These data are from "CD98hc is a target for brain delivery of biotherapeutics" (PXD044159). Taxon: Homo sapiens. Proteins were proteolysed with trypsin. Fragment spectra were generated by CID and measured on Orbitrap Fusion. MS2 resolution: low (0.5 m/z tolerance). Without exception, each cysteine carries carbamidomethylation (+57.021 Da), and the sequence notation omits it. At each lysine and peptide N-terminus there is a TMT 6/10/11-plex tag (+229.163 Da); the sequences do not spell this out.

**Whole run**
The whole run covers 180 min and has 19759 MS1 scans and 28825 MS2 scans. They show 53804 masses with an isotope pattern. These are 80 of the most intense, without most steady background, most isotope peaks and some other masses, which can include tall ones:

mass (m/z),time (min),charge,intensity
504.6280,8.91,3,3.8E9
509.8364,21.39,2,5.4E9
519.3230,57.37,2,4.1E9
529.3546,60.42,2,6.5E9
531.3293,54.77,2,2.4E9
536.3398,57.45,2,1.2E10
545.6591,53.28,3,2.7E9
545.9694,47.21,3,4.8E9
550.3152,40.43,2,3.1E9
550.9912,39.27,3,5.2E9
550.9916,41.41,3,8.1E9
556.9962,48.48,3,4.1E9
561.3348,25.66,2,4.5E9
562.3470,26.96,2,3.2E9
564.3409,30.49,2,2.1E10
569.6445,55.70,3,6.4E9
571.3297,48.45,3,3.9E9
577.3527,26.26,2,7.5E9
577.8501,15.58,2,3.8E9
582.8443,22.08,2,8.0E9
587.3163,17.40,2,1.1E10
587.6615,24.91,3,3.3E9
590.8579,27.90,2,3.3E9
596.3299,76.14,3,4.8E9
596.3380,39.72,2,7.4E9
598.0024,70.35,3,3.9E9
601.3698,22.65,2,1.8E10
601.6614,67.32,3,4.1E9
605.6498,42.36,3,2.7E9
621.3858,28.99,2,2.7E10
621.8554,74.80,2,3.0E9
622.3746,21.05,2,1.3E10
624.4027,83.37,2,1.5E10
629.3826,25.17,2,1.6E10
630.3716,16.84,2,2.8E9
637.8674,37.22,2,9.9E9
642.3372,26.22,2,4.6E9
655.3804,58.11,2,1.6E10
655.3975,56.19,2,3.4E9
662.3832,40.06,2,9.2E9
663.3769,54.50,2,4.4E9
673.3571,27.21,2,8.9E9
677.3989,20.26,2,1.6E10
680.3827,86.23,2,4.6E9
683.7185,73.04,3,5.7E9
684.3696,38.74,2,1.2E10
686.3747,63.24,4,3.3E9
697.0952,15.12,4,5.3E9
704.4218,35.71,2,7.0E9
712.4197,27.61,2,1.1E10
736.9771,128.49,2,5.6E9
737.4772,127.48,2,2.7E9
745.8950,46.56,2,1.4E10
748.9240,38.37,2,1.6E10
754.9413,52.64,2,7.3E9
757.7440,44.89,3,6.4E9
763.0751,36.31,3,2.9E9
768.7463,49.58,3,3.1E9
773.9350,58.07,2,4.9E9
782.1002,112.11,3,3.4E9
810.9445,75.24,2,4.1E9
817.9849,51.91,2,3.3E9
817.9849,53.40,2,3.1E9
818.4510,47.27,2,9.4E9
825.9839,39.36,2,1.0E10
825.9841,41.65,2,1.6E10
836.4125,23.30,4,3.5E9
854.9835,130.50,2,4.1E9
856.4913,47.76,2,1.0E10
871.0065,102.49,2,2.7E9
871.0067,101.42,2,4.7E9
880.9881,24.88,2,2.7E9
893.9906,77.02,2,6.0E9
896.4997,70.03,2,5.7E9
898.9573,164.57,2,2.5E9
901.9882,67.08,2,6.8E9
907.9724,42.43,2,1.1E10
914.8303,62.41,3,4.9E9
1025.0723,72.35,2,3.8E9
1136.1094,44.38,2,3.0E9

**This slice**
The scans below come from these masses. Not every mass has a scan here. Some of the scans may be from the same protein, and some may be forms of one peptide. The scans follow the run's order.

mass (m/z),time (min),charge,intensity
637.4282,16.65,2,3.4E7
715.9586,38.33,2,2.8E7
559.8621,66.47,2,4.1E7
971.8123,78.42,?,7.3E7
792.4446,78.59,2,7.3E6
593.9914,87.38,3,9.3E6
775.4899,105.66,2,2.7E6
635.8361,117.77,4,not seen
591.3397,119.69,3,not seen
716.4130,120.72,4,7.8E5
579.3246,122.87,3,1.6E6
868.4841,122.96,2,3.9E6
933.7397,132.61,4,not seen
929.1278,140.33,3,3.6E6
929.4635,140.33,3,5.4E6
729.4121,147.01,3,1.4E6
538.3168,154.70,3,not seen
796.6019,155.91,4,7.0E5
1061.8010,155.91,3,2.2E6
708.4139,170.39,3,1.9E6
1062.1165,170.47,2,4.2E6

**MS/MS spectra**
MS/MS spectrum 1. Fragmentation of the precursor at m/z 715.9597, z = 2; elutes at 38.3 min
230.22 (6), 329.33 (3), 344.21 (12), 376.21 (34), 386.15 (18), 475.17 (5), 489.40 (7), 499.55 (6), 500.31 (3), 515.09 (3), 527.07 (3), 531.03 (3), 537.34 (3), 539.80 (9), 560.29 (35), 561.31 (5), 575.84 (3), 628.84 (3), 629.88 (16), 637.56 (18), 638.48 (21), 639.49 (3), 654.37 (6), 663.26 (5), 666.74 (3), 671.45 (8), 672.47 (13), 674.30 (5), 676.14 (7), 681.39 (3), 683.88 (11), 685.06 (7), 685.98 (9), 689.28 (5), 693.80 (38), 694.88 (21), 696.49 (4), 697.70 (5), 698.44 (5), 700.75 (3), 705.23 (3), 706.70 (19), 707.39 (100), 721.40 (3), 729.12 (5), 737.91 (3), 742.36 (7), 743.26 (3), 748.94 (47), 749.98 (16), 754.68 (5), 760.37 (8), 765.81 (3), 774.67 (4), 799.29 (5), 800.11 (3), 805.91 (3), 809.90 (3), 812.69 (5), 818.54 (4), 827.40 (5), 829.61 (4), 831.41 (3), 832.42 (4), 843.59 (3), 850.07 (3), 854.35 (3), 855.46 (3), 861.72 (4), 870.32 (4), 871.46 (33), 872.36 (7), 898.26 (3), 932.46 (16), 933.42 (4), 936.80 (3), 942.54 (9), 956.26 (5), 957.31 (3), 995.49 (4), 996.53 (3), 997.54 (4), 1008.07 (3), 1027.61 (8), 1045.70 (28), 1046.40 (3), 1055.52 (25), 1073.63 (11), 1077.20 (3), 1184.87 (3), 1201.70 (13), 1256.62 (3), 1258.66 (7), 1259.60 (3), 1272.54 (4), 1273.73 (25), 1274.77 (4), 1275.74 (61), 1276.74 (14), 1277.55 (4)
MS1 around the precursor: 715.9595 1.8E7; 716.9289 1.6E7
Interpreted peaks: y1+ +K at 376.21, y2+ +L at 489.40, y3+ +A at 560.29, y4+ +E at 689.28, y5+ +A at 760.37, y6+ +A at 831.41, y7+ +T at 932.46, y8+ +I at 1045.70, b1+ +R at 386.15, b4+ +ITA at 671.45, b6+ +AE at 871.46, b7+ +A at 942.54, b8+ +L at 1055.52, b4-NH3+ at 654.37, b6-NH3+ at 854.35, y8-H2O+ or a8+ at 1027.61, precursor-H2O++ at 706.70, y3+ 13C at 561.31, b6+ 13C at 872.36, y7+ 13C at 933.42
Possible identities:
  RITAAEALK: 99%

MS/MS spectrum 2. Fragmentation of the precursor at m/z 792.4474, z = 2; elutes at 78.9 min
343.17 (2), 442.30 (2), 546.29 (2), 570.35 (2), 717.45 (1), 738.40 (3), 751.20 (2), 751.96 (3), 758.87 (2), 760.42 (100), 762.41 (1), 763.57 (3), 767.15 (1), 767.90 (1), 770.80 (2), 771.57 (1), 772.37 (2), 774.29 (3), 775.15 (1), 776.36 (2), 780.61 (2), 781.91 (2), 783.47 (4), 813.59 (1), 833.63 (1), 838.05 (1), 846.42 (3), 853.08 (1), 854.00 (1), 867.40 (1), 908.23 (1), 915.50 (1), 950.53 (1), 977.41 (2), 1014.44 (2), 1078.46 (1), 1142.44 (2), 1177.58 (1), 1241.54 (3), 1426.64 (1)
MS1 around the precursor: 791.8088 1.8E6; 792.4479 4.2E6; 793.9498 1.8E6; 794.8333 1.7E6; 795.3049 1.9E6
Interpreted peaks: y4+ at 738.40, y6+ +FE at 1014.44, y8+ +VQ at 1241.54, b3+ +LVQ at 570.35, b5+ +FE at 846.42, precursor-H2O++ at 783.47
Possible identities:
  LVQFETNM(ox)K: 90%

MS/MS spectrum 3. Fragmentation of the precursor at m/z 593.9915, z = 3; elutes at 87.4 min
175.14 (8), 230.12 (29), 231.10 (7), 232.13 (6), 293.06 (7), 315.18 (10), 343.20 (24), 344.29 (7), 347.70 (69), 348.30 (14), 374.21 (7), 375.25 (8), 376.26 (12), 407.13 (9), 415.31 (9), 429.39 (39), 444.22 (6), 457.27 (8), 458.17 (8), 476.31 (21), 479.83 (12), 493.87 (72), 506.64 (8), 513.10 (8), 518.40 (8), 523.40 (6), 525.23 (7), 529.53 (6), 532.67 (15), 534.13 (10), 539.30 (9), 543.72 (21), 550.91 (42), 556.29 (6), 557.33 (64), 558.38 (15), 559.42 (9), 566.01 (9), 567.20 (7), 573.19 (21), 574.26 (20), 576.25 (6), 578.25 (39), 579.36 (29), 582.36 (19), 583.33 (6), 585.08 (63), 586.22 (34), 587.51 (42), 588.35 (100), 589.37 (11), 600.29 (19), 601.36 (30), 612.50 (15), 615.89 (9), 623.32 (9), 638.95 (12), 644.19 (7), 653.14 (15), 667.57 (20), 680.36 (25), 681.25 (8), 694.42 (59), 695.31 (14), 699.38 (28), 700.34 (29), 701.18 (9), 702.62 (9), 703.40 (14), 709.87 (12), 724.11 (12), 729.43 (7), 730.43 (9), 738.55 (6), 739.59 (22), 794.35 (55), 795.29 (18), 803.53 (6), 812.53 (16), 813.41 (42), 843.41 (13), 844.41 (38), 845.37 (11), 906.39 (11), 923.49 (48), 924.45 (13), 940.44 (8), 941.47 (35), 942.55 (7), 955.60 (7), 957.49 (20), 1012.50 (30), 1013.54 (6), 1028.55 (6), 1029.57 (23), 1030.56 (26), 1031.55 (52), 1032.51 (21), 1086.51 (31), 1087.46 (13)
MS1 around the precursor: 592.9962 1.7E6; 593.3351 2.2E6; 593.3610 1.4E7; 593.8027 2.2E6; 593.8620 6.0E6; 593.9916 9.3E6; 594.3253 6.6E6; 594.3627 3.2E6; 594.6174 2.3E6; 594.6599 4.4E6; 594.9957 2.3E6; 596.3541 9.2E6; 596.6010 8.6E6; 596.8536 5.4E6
Interpreted peaks: y1+ +R at 175.14, y3+ +IS at 375.25, y4+ +T at 476.31, y5+ +F at 623.32, y6+ +G at 680.36, y7+ +N at 794.35, y8+ +E at 923.49, y9+ +Y at 1086.51, y9++ at 543.72, y10++ +H at 612.50, b1+ +L at 343.20, b2+ +T at 444.22, b3+ +I at 557.33, b4+ +H at 694.42, b4++ at 347.70, b5++ +Y at 429.39, b6++ +E at 493.87, b7++ +N at 550.91, b9++ +GF at 653.14, b10++ +T at 703.40, b12++ +IS at 803.53, y8-NH3+ at 906.39, a1+ at 315.18, precursor-H2O+++ at 588.35, b3+ 13C at 558.38, y6+ 13C at 681.25, b4+ 13C at 695.31, y7+ 13C at 795.29, y8+ 13C at 924.45, y9+ 13C at 1087.46
Possible identities:
  LTIHYENGFTISR: 99%

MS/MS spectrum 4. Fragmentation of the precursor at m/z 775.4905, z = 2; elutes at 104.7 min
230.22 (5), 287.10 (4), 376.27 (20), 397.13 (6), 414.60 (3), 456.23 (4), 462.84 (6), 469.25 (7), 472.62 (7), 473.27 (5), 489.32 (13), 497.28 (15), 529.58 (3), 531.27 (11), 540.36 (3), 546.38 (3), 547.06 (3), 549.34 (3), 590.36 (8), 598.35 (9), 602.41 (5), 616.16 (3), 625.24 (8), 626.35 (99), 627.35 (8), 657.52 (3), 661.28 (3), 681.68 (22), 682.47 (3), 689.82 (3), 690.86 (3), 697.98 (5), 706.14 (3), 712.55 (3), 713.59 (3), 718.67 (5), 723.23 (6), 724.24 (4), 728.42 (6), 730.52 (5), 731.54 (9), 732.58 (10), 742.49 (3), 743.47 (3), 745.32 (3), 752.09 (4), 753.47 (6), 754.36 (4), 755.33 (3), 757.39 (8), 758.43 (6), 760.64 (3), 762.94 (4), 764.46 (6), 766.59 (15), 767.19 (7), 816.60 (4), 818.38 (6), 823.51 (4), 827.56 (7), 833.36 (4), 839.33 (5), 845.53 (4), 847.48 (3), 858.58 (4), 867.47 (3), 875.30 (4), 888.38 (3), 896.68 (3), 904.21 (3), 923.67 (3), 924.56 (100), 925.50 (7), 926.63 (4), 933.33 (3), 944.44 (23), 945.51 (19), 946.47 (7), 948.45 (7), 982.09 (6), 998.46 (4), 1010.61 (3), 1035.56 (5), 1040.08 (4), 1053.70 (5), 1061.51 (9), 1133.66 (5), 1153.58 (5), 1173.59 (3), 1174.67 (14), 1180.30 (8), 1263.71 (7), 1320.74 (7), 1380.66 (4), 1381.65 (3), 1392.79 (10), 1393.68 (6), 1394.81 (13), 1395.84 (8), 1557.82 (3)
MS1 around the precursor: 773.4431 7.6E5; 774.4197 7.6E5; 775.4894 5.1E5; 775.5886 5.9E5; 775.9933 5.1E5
Interpreted peaks: y1+ +K at 376.27, y2+ +I at 489.32, y3+ +I at 602.41, y4+ +Q at 730.52, y5+ +P at 827.56, y6+ +P at 924.56, y7+ +E at 1053.70, y9+ +PL at 1263.71, b1+ +G at 287.10, b3+ +PL at 497.28, b4+ +E at 626.35, b7+ +PPQ at 948.45, b8+ +I at 1061.51, b9+ +I at 1174.67, y4-H2O+ at 712.55, y7-H2O+ at 1035.56, a3+ at 469.25, a4+ at 598.35, precursor-H2O++ at 766.59, b4+ 13C at 627.35, y6+ 13C at 925.50
Possible identities:
  GPLEPPQIIK: 99%

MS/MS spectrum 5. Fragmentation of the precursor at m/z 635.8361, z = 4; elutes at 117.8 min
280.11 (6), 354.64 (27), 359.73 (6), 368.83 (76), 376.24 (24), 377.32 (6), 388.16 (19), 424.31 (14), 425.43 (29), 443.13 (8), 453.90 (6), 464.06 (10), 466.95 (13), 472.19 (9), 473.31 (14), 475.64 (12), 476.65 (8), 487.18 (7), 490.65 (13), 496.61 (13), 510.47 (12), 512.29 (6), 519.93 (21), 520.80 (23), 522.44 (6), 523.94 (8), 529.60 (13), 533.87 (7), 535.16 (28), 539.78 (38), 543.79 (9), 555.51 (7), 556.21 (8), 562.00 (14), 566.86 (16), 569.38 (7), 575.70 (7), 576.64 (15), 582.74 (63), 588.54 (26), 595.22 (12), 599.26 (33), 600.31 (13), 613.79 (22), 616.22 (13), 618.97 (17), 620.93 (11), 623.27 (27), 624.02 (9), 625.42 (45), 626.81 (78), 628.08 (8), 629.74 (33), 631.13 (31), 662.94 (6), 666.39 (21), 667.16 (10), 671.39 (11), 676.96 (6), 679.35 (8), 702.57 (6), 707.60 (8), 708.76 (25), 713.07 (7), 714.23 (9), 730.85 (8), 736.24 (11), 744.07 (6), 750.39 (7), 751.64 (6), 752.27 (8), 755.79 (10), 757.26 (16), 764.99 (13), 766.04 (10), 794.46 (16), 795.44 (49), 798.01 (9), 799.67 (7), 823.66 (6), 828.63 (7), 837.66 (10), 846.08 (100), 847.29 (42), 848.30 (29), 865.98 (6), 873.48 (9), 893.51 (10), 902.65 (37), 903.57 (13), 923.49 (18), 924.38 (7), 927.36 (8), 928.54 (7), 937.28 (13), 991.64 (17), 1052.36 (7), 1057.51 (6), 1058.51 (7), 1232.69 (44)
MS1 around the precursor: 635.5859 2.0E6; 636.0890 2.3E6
Interpreted peaks: y3+ +VNR at 388.16, y4+ +F at 535.16, y5+ +M at 666.39, y6+ +Q at 794.46, y7+ +E at 923.49, y8+ +E at 1052.36, y9++ +H at 595.22, y11+++ +LS at 464.06, y13++ +SI at 795.44, y14++ +T at 846.08, y15++ +L at 902.65, b4+ at 599.26, b5+ +H at 736.24, b5++ at 368.83, b6++ +L at 425.43, b13+++ at 539.78, b14++ +E at 873.48, b14+++ at 582.74, b15++ +Q at 937.28, b15+++ at 625.42, a2+ at 443.13, precursor-H2O++++ at 631.13, b4+ 13C at 600.31, y7+ 13C at 924.38
Possible identities:
  LQGAHLTSILSHEEQMFVNR picked at isotope +1: 90%

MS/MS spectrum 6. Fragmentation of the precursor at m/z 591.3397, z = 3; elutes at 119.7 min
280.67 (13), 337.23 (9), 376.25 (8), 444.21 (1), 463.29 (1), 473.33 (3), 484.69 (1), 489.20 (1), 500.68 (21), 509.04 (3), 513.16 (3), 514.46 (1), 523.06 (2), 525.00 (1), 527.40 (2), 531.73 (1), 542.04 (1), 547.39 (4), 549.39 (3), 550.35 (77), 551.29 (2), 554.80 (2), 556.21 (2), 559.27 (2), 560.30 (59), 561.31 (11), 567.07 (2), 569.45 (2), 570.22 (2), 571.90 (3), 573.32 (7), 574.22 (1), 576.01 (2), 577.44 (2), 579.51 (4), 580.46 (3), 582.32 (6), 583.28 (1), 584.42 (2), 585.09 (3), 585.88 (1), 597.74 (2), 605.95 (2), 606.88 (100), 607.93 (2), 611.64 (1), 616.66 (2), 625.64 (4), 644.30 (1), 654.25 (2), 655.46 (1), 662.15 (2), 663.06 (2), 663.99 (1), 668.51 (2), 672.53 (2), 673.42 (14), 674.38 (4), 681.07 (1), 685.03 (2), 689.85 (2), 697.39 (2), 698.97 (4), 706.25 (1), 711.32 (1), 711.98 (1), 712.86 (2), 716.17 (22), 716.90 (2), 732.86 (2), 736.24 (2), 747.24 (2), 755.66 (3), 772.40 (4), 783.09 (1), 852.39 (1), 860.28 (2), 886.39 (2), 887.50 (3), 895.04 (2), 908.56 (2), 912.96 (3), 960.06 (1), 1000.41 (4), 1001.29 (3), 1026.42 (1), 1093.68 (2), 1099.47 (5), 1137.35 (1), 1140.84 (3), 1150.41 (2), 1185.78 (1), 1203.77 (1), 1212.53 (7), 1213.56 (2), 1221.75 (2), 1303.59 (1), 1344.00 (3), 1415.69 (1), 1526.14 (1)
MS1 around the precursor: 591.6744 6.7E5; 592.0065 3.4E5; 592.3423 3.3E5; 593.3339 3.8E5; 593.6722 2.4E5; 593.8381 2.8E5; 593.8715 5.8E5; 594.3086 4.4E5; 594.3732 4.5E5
Interpreted peaks: y1+ +K at 376.25, y3+ +PS at 560.30, y3++ at 280.67, y4+ +L at 673.42, y4++ at 337.23, y5+ +V at 772.40, b3+ +APD at 513.16, b7+ at 1000.41, b7++ at 500.68, b8+ +V at 1099.47, b8++ at 550.35, b9+ +L at 1212.53, b9++ at 606.88, b11++ +PS at 698.97, y3+ 13C at 561.31, y4+ 13C at 674.38, b7+ 13C at 1001.29, b9+ 13C at 1213.56
Possible identities:
  APDMDQLVLPSK: 99%

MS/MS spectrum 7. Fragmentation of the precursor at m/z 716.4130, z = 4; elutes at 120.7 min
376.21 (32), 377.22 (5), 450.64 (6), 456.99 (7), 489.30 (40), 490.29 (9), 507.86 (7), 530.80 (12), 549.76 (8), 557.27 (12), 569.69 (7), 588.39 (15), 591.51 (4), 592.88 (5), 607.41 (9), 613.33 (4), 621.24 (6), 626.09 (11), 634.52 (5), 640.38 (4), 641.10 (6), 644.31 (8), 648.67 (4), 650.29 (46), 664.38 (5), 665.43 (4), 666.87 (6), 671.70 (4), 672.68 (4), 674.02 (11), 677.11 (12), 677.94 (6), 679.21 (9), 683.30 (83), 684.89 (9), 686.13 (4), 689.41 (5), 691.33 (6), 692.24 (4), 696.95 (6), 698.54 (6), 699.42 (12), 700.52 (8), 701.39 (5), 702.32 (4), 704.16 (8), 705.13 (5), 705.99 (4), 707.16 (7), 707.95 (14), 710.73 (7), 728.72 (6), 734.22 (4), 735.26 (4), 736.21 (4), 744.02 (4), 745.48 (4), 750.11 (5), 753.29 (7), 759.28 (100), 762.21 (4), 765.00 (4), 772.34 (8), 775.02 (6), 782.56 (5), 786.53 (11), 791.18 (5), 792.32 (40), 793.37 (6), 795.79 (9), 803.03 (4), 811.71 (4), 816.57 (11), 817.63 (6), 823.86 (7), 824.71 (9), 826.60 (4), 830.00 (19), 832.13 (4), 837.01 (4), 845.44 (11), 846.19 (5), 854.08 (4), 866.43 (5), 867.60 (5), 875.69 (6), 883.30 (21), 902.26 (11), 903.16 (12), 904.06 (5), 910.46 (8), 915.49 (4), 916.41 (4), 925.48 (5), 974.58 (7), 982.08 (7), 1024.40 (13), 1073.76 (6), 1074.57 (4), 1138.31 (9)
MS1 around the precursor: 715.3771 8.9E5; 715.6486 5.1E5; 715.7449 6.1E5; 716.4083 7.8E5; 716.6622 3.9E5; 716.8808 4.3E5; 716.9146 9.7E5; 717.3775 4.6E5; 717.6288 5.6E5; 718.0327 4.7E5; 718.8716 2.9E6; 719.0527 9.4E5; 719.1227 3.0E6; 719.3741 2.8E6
Interpreted peaks: y1+ +K at 376.21, y2+ +L at 489.30, y3+ +V at 588.39, y5+ +VE at 816.57, y6+ +V at 915.49, b4+ at 772.34, b7++ +QNV at 557.27, b13++ at 910.46, b14+++ +Q at 650.29, b15++ +V at 1024.40, b15+++ at 683.30, b17++ +VE at 1138.31, b17+++ at 759.28, b18+++ +V at 792.32, y4-H2O+ at 699.42, a3+ or b13+++ at 607.41, y1+ 13C at 377.22, y2+ 13C at 490.29, y5+ 13C at 817.63
Possible identities:
  EIYHQNVQNLTHLQVVEVLK: 99%

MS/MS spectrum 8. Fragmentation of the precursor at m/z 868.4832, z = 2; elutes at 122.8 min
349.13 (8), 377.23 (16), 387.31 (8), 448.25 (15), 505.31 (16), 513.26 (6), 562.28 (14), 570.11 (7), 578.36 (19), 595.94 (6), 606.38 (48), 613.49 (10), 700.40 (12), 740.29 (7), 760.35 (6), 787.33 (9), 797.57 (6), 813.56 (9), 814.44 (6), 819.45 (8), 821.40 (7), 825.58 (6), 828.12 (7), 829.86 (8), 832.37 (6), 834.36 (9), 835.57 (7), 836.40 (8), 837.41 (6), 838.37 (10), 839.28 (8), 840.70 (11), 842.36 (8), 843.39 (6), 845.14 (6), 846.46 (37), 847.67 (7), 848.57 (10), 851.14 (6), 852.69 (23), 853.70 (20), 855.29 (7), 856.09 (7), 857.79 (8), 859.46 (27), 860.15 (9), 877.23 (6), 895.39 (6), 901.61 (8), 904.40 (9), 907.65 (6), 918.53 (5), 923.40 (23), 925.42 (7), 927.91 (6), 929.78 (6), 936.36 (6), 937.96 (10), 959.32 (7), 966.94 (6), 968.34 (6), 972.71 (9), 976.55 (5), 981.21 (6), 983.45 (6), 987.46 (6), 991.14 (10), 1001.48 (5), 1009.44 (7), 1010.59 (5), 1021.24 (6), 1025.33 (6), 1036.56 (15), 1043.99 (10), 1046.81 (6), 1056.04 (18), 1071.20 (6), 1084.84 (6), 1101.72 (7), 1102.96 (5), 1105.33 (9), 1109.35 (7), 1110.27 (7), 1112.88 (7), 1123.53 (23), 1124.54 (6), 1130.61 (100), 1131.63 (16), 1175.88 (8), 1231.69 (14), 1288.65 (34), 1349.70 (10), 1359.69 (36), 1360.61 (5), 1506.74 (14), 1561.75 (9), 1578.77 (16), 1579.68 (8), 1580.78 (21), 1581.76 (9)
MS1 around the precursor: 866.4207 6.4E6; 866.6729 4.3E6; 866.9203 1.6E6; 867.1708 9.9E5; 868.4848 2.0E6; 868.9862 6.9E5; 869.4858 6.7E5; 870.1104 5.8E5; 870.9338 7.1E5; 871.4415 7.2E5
Interpreted peaks: y3+ +VLR at 387.31, y5+ +PE at 613.49, y6+ +S at 700.40, y7+ +L at 813.56, y8+ +Y at 976.55, y10+ +PG at 1130.61, y11+ +T at 1231.69, y12+ +G at 1288.65, y13+ +A at 1359.69, b1+ +F at 377.23, b2+ +A at 448.25, b3+ +G at 505.31, b4+ +T at 606.38, b6+ +PG at 760.35, b7+ +Y at 923.40, b8+ +L at 1036.56, b9+ +S at 1123.53, b11+ +PE at 1349.70, b13+ +VL at 1561.75, a1+ at 349.13, a4+ at 578.36, precursor-H2O++ at 859.46, y7+ 13C at 814.44, b9+ 13C at 1124.54, y10+ 13C at 1131.63, y13+ 13C at 1360.61
Possible identities:
  FAGTPGYLSPEVLR: 99%

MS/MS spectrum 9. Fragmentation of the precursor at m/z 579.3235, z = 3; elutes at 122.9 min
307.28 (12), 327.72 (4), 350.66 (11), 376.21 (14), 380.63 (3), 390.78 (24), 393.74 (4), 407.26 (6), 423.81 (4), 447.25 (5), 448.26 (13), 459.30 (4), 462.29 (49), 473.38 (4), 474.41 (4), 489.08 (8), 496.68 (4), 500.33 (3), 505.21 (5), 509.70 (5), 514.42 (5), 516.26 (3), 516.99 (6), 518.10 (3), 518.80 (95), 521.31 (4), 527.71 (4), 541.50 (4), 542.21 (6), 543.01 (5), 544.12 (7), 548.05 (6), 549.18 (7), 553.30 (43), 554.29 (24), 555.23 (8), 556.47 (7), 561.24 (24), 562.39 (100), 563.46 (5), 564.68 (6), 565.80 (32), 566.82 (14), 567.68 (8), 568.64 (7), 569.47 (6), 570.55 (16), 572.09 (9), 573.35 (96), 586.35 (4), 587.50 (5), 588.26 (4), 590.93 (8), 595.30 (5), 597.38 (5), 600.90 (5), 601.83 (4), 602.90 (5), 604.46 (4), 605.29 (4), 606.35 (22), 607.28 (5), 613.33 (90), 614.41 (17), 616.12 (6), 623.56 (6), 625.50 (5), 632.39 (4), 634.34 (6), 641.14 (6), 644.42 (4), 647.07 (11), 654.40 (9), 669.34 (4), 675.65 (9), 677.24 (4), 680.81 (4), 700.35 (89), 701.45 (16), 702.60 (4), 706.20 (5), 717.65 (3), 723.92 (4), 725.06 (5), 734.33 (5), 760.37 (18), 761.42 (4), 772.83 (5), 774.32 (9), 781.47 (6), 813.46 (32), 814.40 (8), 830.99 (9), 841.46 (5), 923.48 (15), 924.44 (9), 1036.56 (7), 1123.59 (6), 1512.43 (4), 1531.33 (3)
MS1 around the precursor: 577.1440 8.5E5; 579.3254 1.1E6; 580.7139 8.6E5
Same neutral mass as scan 8, at another charge and at about the same time. Shared peaks include scan 8's b4+, b6+, b7+, b8+, b9+, y5+, y6+ and y7+.
Interpreted peaks: y4+ at 516.26, y5+ +P at 613.33, y5++ at 307.28, y6+ +S at 700.35, y6++ at 350.66, y7+ +L at 813.46, y7++ at 407.26, y10++ +PGY at 565.80, b2+ +FA at 448.26, b3+ +G at 505.21, b4+ +T at 606.35, b6+ +PG at 760.37, b7+ +Y at 923.48, b7++ at 462.29, b8+ +L at 1036.56, b8++ at 518.80, b9+ +S at 1123.59, b9++ at 562.39, b11++ +PE at 675.65, b13++ +VL at 781.47, y5-H2O+ at 595.30, b9-H2O++ at 553.30, precursor-H2O+++ at 573.35, y5+ 13C at 614.41, y6+ 13C at 701.45, b6+ 13C at 761.42, y7+ 13C at 814.40, b7+ 13C at 924.44
Possible identities:
  FAGTPGYLSPEVLR: 99%

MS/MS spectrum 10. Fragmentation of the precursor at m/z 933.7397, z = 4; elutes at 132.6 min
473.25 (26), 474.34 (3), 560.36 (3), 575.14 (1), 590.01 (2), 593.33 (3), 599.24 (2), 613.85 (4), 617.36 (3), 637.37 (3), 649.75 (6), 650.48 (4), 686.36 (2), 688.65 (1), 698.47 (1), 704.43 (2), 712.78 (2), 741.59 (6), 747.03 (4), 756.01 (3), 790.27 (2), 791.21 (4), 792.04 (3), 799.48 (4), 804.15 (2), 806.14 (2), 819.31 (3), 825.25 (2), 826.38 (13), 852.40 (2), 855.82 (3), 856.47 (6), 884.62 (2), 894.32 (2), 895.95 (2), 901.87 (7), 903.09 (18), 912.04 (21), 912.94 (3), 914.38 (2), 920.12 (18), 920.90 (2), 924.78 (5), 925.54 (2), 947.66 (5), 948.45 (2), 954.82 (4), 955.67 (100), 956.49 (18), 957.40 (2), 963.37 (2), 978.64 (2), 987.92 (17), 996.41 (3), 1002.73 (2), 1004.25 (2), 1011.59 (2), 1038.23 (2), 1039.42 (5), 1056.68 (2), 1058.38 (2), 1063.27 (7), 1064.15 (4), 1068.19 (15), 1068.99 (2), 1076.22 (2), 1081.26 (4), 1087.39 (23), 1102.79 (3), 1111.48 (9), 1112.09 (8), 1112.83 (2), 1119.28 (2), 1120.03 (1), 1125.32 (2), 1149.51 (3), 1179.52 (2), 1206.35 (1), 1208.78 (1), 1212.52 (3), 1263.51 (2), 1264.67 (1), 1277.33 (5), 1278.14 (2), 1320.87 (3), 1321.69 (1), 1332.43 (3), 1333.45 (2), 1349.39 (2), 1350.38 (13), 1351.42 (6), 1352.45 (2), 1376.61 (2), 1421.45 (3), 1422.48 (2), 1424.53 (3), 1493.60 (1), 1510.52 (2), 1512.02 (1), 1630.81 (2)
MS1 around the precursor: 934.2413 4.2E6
Interpreted peaks: y2+ +PK at 473.25, y3+ +S at 560.36, y4+ +G at 617.36, y5+ +S at 704.43, y6+ +D at 819.31, y16++ at 912.04, y17++ +A at 947.66, y19++ +GA at 1011.59, b4+ at 884.62, b13++ at 920.12, b14++ +A at 955.67, b16++ +PQ at 1068.19, b17++ +S at 1111.48, b20++ +PSF at 1277.33, b21++ +S at 1320.87, y16-H2O++ at 903.09, y2+ 13C at 474.34
Possible identities:
  KPSLVSDLPWEGAAPQSPSFSGSEDSGSPK: 99%

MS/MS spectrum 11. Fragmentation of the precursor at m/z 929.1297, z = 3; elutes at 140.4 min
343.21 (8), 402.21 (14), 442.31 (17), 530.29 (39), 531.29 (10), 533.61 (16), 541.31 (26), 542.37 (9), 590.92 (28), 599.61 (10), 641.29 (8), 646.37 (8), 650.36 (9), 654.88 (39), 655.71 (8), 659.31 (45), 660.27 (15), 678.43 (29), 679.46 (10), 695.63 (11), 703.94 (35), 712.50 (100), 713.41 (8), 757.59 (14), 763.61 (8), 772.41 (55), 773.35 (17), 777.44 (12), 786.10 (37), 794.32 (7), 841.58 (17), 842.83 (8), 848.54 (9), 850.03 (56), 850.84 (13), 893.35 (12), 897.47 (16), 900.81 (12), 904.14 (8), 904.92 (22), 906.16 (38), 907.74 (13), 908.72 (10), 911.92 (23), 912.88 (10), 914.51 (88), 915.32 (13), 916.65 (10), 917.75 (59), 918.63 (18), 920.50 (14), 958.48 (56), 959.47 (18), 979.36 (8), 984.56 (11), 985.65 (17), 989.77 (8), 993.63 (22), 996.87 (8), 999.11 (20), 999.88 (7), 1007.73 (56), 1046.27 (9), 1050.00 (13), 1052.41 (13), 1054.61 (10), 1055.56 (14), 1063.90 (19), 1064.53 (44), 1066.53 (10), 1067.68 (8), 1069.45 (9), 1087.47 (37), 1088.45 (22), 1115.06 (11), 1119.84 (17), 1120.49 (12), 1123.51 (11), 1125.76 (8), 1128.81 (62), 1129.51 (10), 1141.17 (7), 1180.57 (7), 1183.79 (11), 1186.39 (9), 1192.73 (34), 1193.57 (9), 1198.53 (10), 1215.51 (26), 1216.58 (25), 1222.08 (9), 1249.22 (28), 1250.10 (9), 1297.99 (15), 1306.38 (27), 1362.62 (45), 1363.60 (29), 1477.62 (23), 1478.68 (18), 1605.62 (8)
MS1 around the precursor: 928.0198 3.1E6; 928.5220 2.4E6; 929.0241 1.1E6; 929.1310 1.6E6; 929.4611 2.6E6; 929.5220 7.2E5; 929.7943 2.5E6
Interpreted peaks: y3+ +LNR at 402.21, y4+ +Q at 530.29, y5+ +E at 659.31, y6+ +L at 772.41, y7+ +W at 958.48, y8+ +E at 1087.47, y9+ +Q at 1215.51, y10+ +F at 1362.62, y11+ +D at 1477.62, y12+ +Q at 1605.62, y14++ +NN at 917.75, y16++ +CN at 1054.61, y19++ +VVH at 1222.08, b1+ +I at 343.21, b2+ +V at 442.31, b3+ +V at 541.31, b4+ +H at 678.43, b7+ +CNN at 1066.53, b8+ +N at 1180.57, b8++ at 590.92, b9++ +Q at 654.88, b10++ +D at 712.50, b11++ +F at 786.10, b12++ +Q at 850.03, b13++ +E at 914.51, b14++ +W at 1007.73, b15++ +L at 1063.90, b16++ +E at 1128.81, b17++ +Q at 1192.73, b18++ +L at 1249.22, b19++ +N at 1306.38, y5-H2O+ at 641.29, y9-NH3+ at 1198.53, y12-H2O++ at 794.32, y4+ 13C at 531.29, b3+ 13C at 542.37, y5+ 13C at 660.27, b4+ 13C at 679.46, y6+ 13C at 773.35, y7+ 13C at 959.47, b7+ 13C at 1067.68, y8+ 13C at 1088.45, y9+ 13C at 1216.58, y10+ 13C at 1363.60, y11+ 13C at 1478.68
Possible identities:
  IVVHCNNNQDFQEWLEQLNR: 99%

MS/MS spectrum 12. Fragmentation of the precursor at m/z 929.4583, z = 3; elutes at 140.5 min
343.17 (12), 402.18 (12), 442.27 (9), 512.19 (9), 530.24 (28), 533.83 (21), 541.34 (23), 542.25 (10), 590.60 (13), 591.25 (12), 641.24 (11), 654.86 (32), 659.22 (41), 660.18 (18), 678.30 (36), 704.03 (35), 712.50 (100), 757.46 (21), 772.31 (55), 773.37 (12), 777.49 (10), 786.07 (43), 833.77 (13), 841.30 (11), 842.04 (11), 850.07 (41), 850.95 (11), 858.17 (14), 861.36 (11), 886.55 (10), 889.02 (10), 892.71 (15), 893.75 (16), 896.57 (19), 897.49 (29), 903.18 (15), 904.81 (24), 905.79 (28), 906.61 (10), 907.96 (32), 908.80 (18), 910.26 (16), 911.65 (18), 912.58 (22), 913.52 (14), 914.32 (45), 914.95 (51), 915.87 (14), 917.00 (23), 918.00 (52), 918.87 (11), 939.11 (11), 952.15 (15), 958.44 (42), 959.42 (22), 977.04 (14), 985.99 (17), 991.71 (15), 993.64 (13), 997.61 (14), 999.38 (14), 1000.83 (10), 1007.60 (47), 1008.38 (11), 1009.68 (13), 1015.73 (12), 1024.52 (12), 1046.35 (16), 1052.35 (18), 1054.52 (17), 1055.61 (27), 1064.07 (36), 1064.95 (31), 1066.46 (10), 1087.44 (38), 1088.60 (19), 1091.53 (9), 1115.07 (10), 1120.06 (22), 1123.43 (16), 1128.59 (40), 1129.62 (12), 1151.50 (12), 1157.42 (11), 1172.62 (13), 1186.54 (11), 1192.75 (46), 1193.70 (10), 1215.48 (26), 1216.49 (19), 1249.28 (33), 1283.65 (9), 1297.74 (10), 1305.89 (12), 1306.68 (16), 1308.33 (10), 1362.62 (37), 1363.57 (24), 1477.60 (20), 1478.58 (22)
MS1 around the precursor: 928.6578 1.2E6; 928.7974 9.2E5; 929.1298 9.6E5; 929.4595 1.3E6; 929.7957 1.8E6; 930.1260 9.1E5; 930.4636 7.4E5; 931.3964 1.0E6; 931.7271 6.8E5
Interpreted peaks: y3+ +LNR at 402.18, y4+ +Q at 530.24, y5+ +E at 659.22, y6+ +L at 772.31, y7+ +W at 958.44, y8+ +E at 1087.44, y9+ +Q at 1215.48, y10+ +F at 1362.62, y11+ +D at 1477.60, y16++ at 1054.52, y17++ +H at 1123.43, y18++ +V at 1172.62, b1+ +I at 343.17, b2+ +V at 442.27, b3+ +V at 541.34, b4+ +H at 678.30, b7+ +CNN at 1066.46, b7++ at 533.83, b9++ +NQ at 654.86, b10++ +D at 712.50, b11++ +F at 786.07, b12++ +Q at 850.07, b13++ +E at 914.32, b14++ +W at 1007.60, b15++ +L at 1064.07, b16++ +E at 1128.59, b17++ +Q at 1192.75, b18++ +L at 1249.28, y4-H2O+ at 512.19, y5-H2O+ at 641.24, b3+ 13C at 542.25, y5+ 13C at 660.18, y6+ 13C at 773.37, y7+ 13C at 959.42, y8+ 13C at 1088.60, y9+ 13C at 1216.49, y10+ 13C at 1363.57, y11+ 13C at 1478.58
Possible identities:
  IVVHCNNNQDFQEWLEQLNR picked at isotope +1: 90%

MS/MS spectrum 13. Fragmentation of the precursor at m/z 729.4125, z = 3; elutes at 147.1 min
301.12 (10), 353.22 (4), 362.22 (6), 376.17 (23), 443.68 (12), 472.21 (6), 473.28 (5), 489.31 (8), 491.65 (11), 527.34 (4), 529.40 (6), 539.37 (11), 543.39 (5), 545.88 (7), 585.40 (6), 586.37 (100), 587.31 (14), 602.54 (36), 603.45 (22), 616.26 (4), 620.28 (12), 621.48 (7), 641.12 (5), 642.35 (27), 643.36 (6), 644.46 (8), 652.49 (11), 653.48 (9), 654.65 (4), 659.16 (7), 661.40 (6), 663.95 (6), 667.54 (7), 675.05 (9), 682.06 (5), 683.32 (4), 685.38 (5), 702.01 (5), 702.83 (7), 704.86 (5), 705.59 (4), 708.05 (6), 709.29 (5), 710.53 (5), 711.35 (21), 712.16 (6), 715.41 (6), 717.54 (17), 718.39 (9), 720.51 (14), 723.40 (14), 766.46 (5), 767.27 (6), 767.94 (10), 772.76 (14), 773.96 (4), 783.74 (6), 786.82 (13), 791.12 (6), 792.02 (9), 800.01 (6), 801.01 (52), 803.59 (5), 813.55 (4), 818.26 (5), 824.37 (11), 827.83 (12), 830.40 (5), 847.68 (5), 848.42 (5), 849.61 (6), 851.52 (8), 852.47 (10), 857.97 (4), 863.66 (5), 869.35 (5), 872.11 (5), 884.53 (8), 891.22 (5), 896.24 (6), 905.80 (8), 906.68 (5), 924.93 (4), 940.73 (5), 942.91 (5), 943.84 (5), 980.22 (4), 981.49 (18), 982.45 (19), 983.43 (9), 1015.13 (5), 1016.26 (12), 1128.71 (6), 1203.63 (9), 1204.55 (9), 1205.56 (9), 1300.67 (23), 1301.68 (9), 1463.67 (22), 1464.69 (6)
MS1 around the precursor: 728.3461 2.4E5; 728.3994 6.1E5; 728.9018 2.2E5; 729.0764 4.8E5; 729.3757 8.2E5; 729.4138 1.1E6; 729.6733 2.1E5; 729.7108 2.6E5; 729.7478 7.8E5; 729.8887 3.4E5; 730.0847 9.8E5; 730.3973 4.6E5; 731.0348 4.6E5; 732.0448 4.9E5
Interpreted peaks: y1+ +K at 376.17, y2+ +L at 489.31, y3+ +P at 586.37, y4+ +H at 723.40, y4++ at 362.22, y5++ +Y at 443.68, y11++ at 772.76, y13++ +AV at 857.97, b2+ +LE at 472.21, b3+ +A at 543.39, b4+ +V at 642.35, b6+ +PL at 852.47, b7+ +E at 981.49, b7++ at 491.65, b8+ +F at 1128.71, b10+ +GD at 1300.67, b11+ +Y at 1463.67, b12++ +H at 801.01, b14++ +PL at 905.80, b12-H2O++ at 792.02, y3+ 13C at 587.31, b4+ 13C at 643.36, b10+ 13C at 1301.68, b11+ 13C at 1464.69
Possible identities:
  LEAVPLEFGDYHPLK: 99%

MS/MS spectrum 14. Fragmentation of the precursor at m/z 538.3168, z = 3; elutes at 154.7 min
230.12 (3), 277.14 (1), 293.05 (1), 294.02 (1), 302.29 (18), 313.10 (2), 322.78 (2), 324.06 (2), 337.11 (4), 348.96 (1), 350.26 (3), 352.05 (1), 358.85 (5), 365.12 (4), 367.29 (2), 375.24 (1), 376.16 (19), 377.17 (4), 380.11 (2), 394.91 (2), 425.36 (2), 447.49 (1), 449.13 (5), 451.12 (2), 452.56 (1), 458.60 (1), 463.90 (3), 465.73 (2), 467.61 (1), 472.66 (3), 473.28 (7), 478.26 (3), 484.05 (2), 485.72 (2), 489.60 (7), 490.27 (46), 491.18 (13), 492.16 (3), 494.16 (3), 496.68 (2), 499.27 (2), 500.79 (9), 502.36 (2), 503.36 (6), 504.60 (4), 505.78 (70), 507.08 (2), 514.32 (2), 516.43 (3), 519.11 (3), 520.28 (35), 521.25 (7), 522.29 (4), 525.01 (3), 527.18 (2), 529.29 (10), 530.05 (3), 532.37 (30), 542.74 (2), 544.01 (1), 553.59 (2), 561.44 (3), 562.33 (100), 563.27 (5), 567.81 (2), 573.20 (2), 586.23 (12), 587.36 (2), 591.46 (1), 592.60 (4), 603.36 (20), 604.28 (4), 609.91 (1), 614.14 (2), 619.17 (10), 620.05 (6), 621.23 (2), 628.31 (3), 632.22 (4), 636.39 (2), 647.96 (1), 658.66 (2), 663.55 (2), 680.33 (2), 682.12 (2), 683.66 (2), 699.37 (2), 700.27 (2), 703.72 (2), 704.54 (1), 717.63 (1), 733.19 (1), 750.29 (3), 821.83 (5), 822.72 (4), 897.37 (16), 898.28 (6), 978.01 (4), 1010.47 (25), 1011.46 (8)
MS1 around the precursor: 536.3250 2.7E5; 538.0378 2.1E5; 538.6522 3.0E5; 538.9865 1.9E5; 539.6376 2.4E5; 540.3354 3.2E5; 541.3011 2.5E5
Interpreted peaks: y1+ +K at 376.16, y2+ +N at 490.27, y6++ at 505.78, b7++ at 562.33, b3-H2O+ at 586.23, precursor-H2O+++ at 532.37, y1+ 13C at 377.17, y2+ 13C at 491.18, b3-H2O+ 13C at 587.36
Possible identities:
  ENMLHLRNK: 95%

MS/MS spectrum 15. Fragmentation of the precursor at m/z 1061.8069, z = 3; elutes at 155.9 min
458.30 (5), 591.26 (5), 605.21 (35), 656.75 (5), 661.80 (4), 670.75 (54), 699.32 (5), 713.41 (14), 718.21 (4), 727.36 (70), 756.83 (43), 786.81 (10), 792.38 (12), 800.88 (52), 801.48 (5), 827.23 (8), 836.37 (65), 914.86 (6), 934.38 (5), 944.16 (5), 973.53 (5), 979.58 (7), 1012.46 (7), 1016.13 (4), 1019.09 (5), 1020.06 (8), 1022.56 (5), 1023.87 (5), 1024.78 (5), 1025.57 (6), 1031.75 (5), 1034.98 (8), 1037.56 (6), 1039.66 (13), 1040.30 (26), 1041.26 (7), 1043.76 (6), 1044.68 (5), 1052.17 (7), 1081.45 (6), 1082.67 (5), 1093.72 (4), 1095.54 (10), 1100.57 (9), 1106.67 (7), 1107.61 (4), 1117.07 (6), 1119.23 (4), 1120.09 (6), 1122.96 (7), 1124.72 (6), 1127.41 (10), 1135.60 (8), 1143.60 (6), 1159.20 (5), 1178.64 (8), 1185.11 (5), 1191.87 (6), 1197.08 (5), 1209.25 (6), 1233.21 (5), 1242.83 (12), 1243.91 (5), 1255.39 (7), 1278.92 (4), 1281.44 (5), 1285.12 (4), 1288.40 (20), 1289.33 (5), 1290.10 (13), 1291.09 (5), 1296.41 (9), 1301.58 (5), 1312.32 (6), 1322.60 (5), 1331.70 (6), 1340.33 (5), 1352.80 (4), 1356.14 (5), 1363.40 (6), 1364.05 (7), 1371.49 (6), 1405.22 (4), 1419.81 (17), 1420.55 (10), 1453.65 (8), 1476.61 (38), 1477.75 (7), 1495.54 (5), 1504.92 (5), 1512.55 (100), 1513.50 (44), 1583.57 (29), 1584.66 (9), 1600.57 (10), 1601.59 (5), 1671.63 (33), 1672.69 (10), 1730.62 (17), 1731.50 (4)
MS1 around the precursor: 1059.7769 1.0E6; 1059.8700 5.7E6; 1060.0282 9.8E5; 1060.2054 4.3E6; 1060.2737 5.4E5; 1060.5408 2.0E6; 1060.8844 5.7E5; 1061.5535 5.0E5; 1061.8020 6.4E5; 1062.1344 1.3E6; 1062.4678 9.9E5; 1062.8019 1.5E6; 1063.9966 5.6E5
Interpreted peaks: y4+ at 458.30, y5+ +F at 605.21, y10+ at 1095.54, y11+ +C at 1255.39, y13+ +PC at 1512.55, y13++ at 756.83, y14+ +A at 1583.57, y14++ at 792.38, y15+ +F at 1730.62, b6+ at 1081.45, b8++ +QM at 670.75, b9+ +L at 1453.65, b9++ at 727.36, b10+ +F at 1600.57, b10++ at 800.88, b11+ +A at 1671.63, b11++ at 836.37, b19++ at 1290.10, b20++ +F at 1363.40, b21++ +I at 1419.81, b22++ +I at 1476.61, y21-NH3++ or y21-H2O++ at 1242.83, y13+ 13C at 1513.50, y14+ 13C at 1584.66, b10+ 13C at 1601.59, b11+ 13C at 1672.69, y15+ 13C at 1731.50
Possible identities:
  YCEHDFQMLFAPCCGSCGEFIIGR: 90%

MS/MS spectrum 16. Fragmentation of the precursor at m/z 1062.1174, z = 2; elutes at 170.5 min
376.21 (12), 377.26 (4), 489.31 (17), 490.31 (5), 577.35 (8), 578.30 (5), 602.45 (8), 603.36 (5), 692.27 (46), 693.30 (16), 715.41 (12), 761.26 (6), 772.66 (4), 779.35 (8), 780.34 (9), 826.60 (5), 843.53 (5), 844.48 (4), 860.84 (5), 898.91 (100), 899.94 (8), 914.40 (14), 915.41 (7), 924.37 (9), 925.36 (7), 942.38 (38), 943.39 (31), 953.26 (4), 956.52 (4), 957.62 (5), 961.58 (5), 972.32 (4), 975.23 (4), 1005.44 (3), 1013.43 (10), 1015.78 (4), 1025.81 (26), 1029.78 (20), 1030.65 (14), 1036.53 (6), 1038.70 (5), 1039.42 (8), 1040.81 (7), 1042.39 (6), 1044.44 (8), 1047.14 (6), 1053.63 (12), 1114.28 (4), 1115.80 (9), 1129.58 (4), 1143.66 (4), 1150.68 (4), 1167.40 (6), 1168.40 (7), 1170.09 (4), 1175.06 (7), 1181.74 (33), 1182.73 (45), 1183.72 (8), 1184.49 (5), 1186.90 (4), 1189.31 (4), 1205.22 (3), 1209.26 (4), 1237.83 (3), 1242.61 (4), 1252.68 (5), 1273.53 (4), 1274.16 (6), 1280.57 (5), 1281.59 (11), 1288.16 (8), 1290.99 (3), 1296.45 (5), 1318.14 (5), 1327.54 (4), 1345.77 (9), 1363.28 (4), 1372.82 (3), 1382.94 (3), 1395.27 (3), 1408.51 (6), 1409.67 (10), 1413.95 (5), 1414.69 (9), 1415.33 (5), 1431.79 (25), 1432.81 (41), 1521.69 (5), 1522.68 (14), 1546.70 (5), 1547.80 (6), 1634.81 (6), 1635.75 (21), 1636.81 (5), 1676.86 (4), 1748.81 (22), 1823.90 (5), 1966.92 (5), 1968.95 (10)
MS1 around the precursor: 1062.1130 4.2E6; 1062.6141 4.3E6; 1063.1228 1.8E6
Interpreted peaks: y1+ +K at 376.21, y2+ +I at 489.31, y3+ +I at 602.45, y4+ +L at 715.41, y5+ +Q at 843.53, y6+ +L at 956.52, y8+ +PQ at 1181.74, y10+ +SY at 1431.79, b3+ +AFE at 577.35, b4+ +D at 692.27, b5+ +S at 779.35, b6+ +Y at 942.38, b7+ +P at 1039.42, b8+ +Q at 1167.40, b9+ +L at 1280.57, b10+ +Q at 1408.51, b11+ +L at 1521.69, b12+ +I at 1634.81, b5-H2O+ at 761.26, b6-H2O+ at 924.37, a6+ at 914.40, y1+ 13C at 377.26, y2+ 13C at 490.31, b4+ 13C at 693.30
Possible identities:
  AFEDSYPQLQLIIK: 99%

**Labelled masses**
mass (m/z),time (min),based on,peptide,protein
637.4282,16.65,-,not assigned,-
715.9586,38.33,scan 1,RITAAEALK,CAMK2A
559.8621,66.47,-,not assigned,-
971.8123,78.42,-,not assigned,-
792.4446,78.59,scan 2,LVQFETNM(ox)K,MTARC2
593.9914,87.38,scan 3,LTIHYENGFTISR,SNTB2
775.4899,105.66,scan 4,GPLEPPQIIK,ARHGEF6
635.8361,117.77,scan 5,LQGAHLTSILSHEEQMFVNR picked at isotope +1,VCAN
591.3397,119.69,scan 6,APDMDQLVLPSK,MTARC2
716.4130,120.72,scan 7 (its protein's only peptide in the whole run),EIYHQNVQNLTHLQVVEVLK,MAGI3 (rests on one peptide)
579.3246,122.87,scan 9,FAGTPGYLSPEVLR,CAMK2A (or a close relative)
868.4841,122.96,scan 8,FAGTPGYLSPEVLR,CAMK2A (or a close relative)
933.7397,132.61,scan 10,KPSLVSDLPWEGAAPQSPSFSGSEDSGSPK,SNTB2
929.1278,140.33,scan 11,IVVHCNNNQDFQEWLEQLNR,ARHGEF6
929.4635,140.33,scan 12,IVVHCNNNQDFQEWLEQLNR picked at isotope +1,ARHGEF6
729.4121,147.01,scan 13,LEAVPLEFGDYHPLK,VPS35L
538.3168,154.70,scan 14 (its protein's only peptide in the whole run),ENMLHLRNK,MGAT4D (rests on one peptide)
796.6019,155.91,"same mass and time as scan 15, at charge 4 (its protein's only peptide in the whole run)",YCEHDFQMLFAPCCGSCGEFIIGR,LIMS2 (rests on one peptide)
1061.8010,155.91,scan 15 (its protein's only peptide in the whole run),YCEHDFQMLFAPCCGSCGEFIIGR,LIMS2 (rests on one peptide)
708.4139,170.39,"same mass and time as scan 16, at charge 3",AFEDSYPQLQLIIK,VPS35L
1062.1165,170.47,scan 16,AFEDSYPQLQLIIK,VPS35L

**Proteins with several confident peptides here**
- Scans 1, 8 and 9: 2 peptides of Calcium/calmodulin-dependent protein kinase type II subunit alpha (CAMK2A, Q9UQM7). These scans cover residues 173-186 and 259-267 of its 478 residues. 1 of the peptides could also come from a close relative.
- Scans 2 and 6: 2 peptides of Mitochondrial amidoxime reducing component 2 (MTARC2, Q969Z3). These scans cover residues 127-138 and 179-187 of its 335 residues.
- Scans 3 and 10: 2 peptides of Beta-2-syntrophin (SNTB2, Q13425). These scans cover residues 206-235 and 459-471 of its 540 residues.
- Scans 4, 11 and 12: 2 peptides of Rho guanine nucleotide exchange factor 6 (ARHGEF6, Q15052). These scans cover residues 526-545 and 578-587 of its 776 residues.
- Scans 13 and 16: 2 peptides of VPS35 endosomal protein-sorting factor-like (VPS35L, Q7Z3J2). These scans cover residues 22-36 and 538-551 of its 963 residues.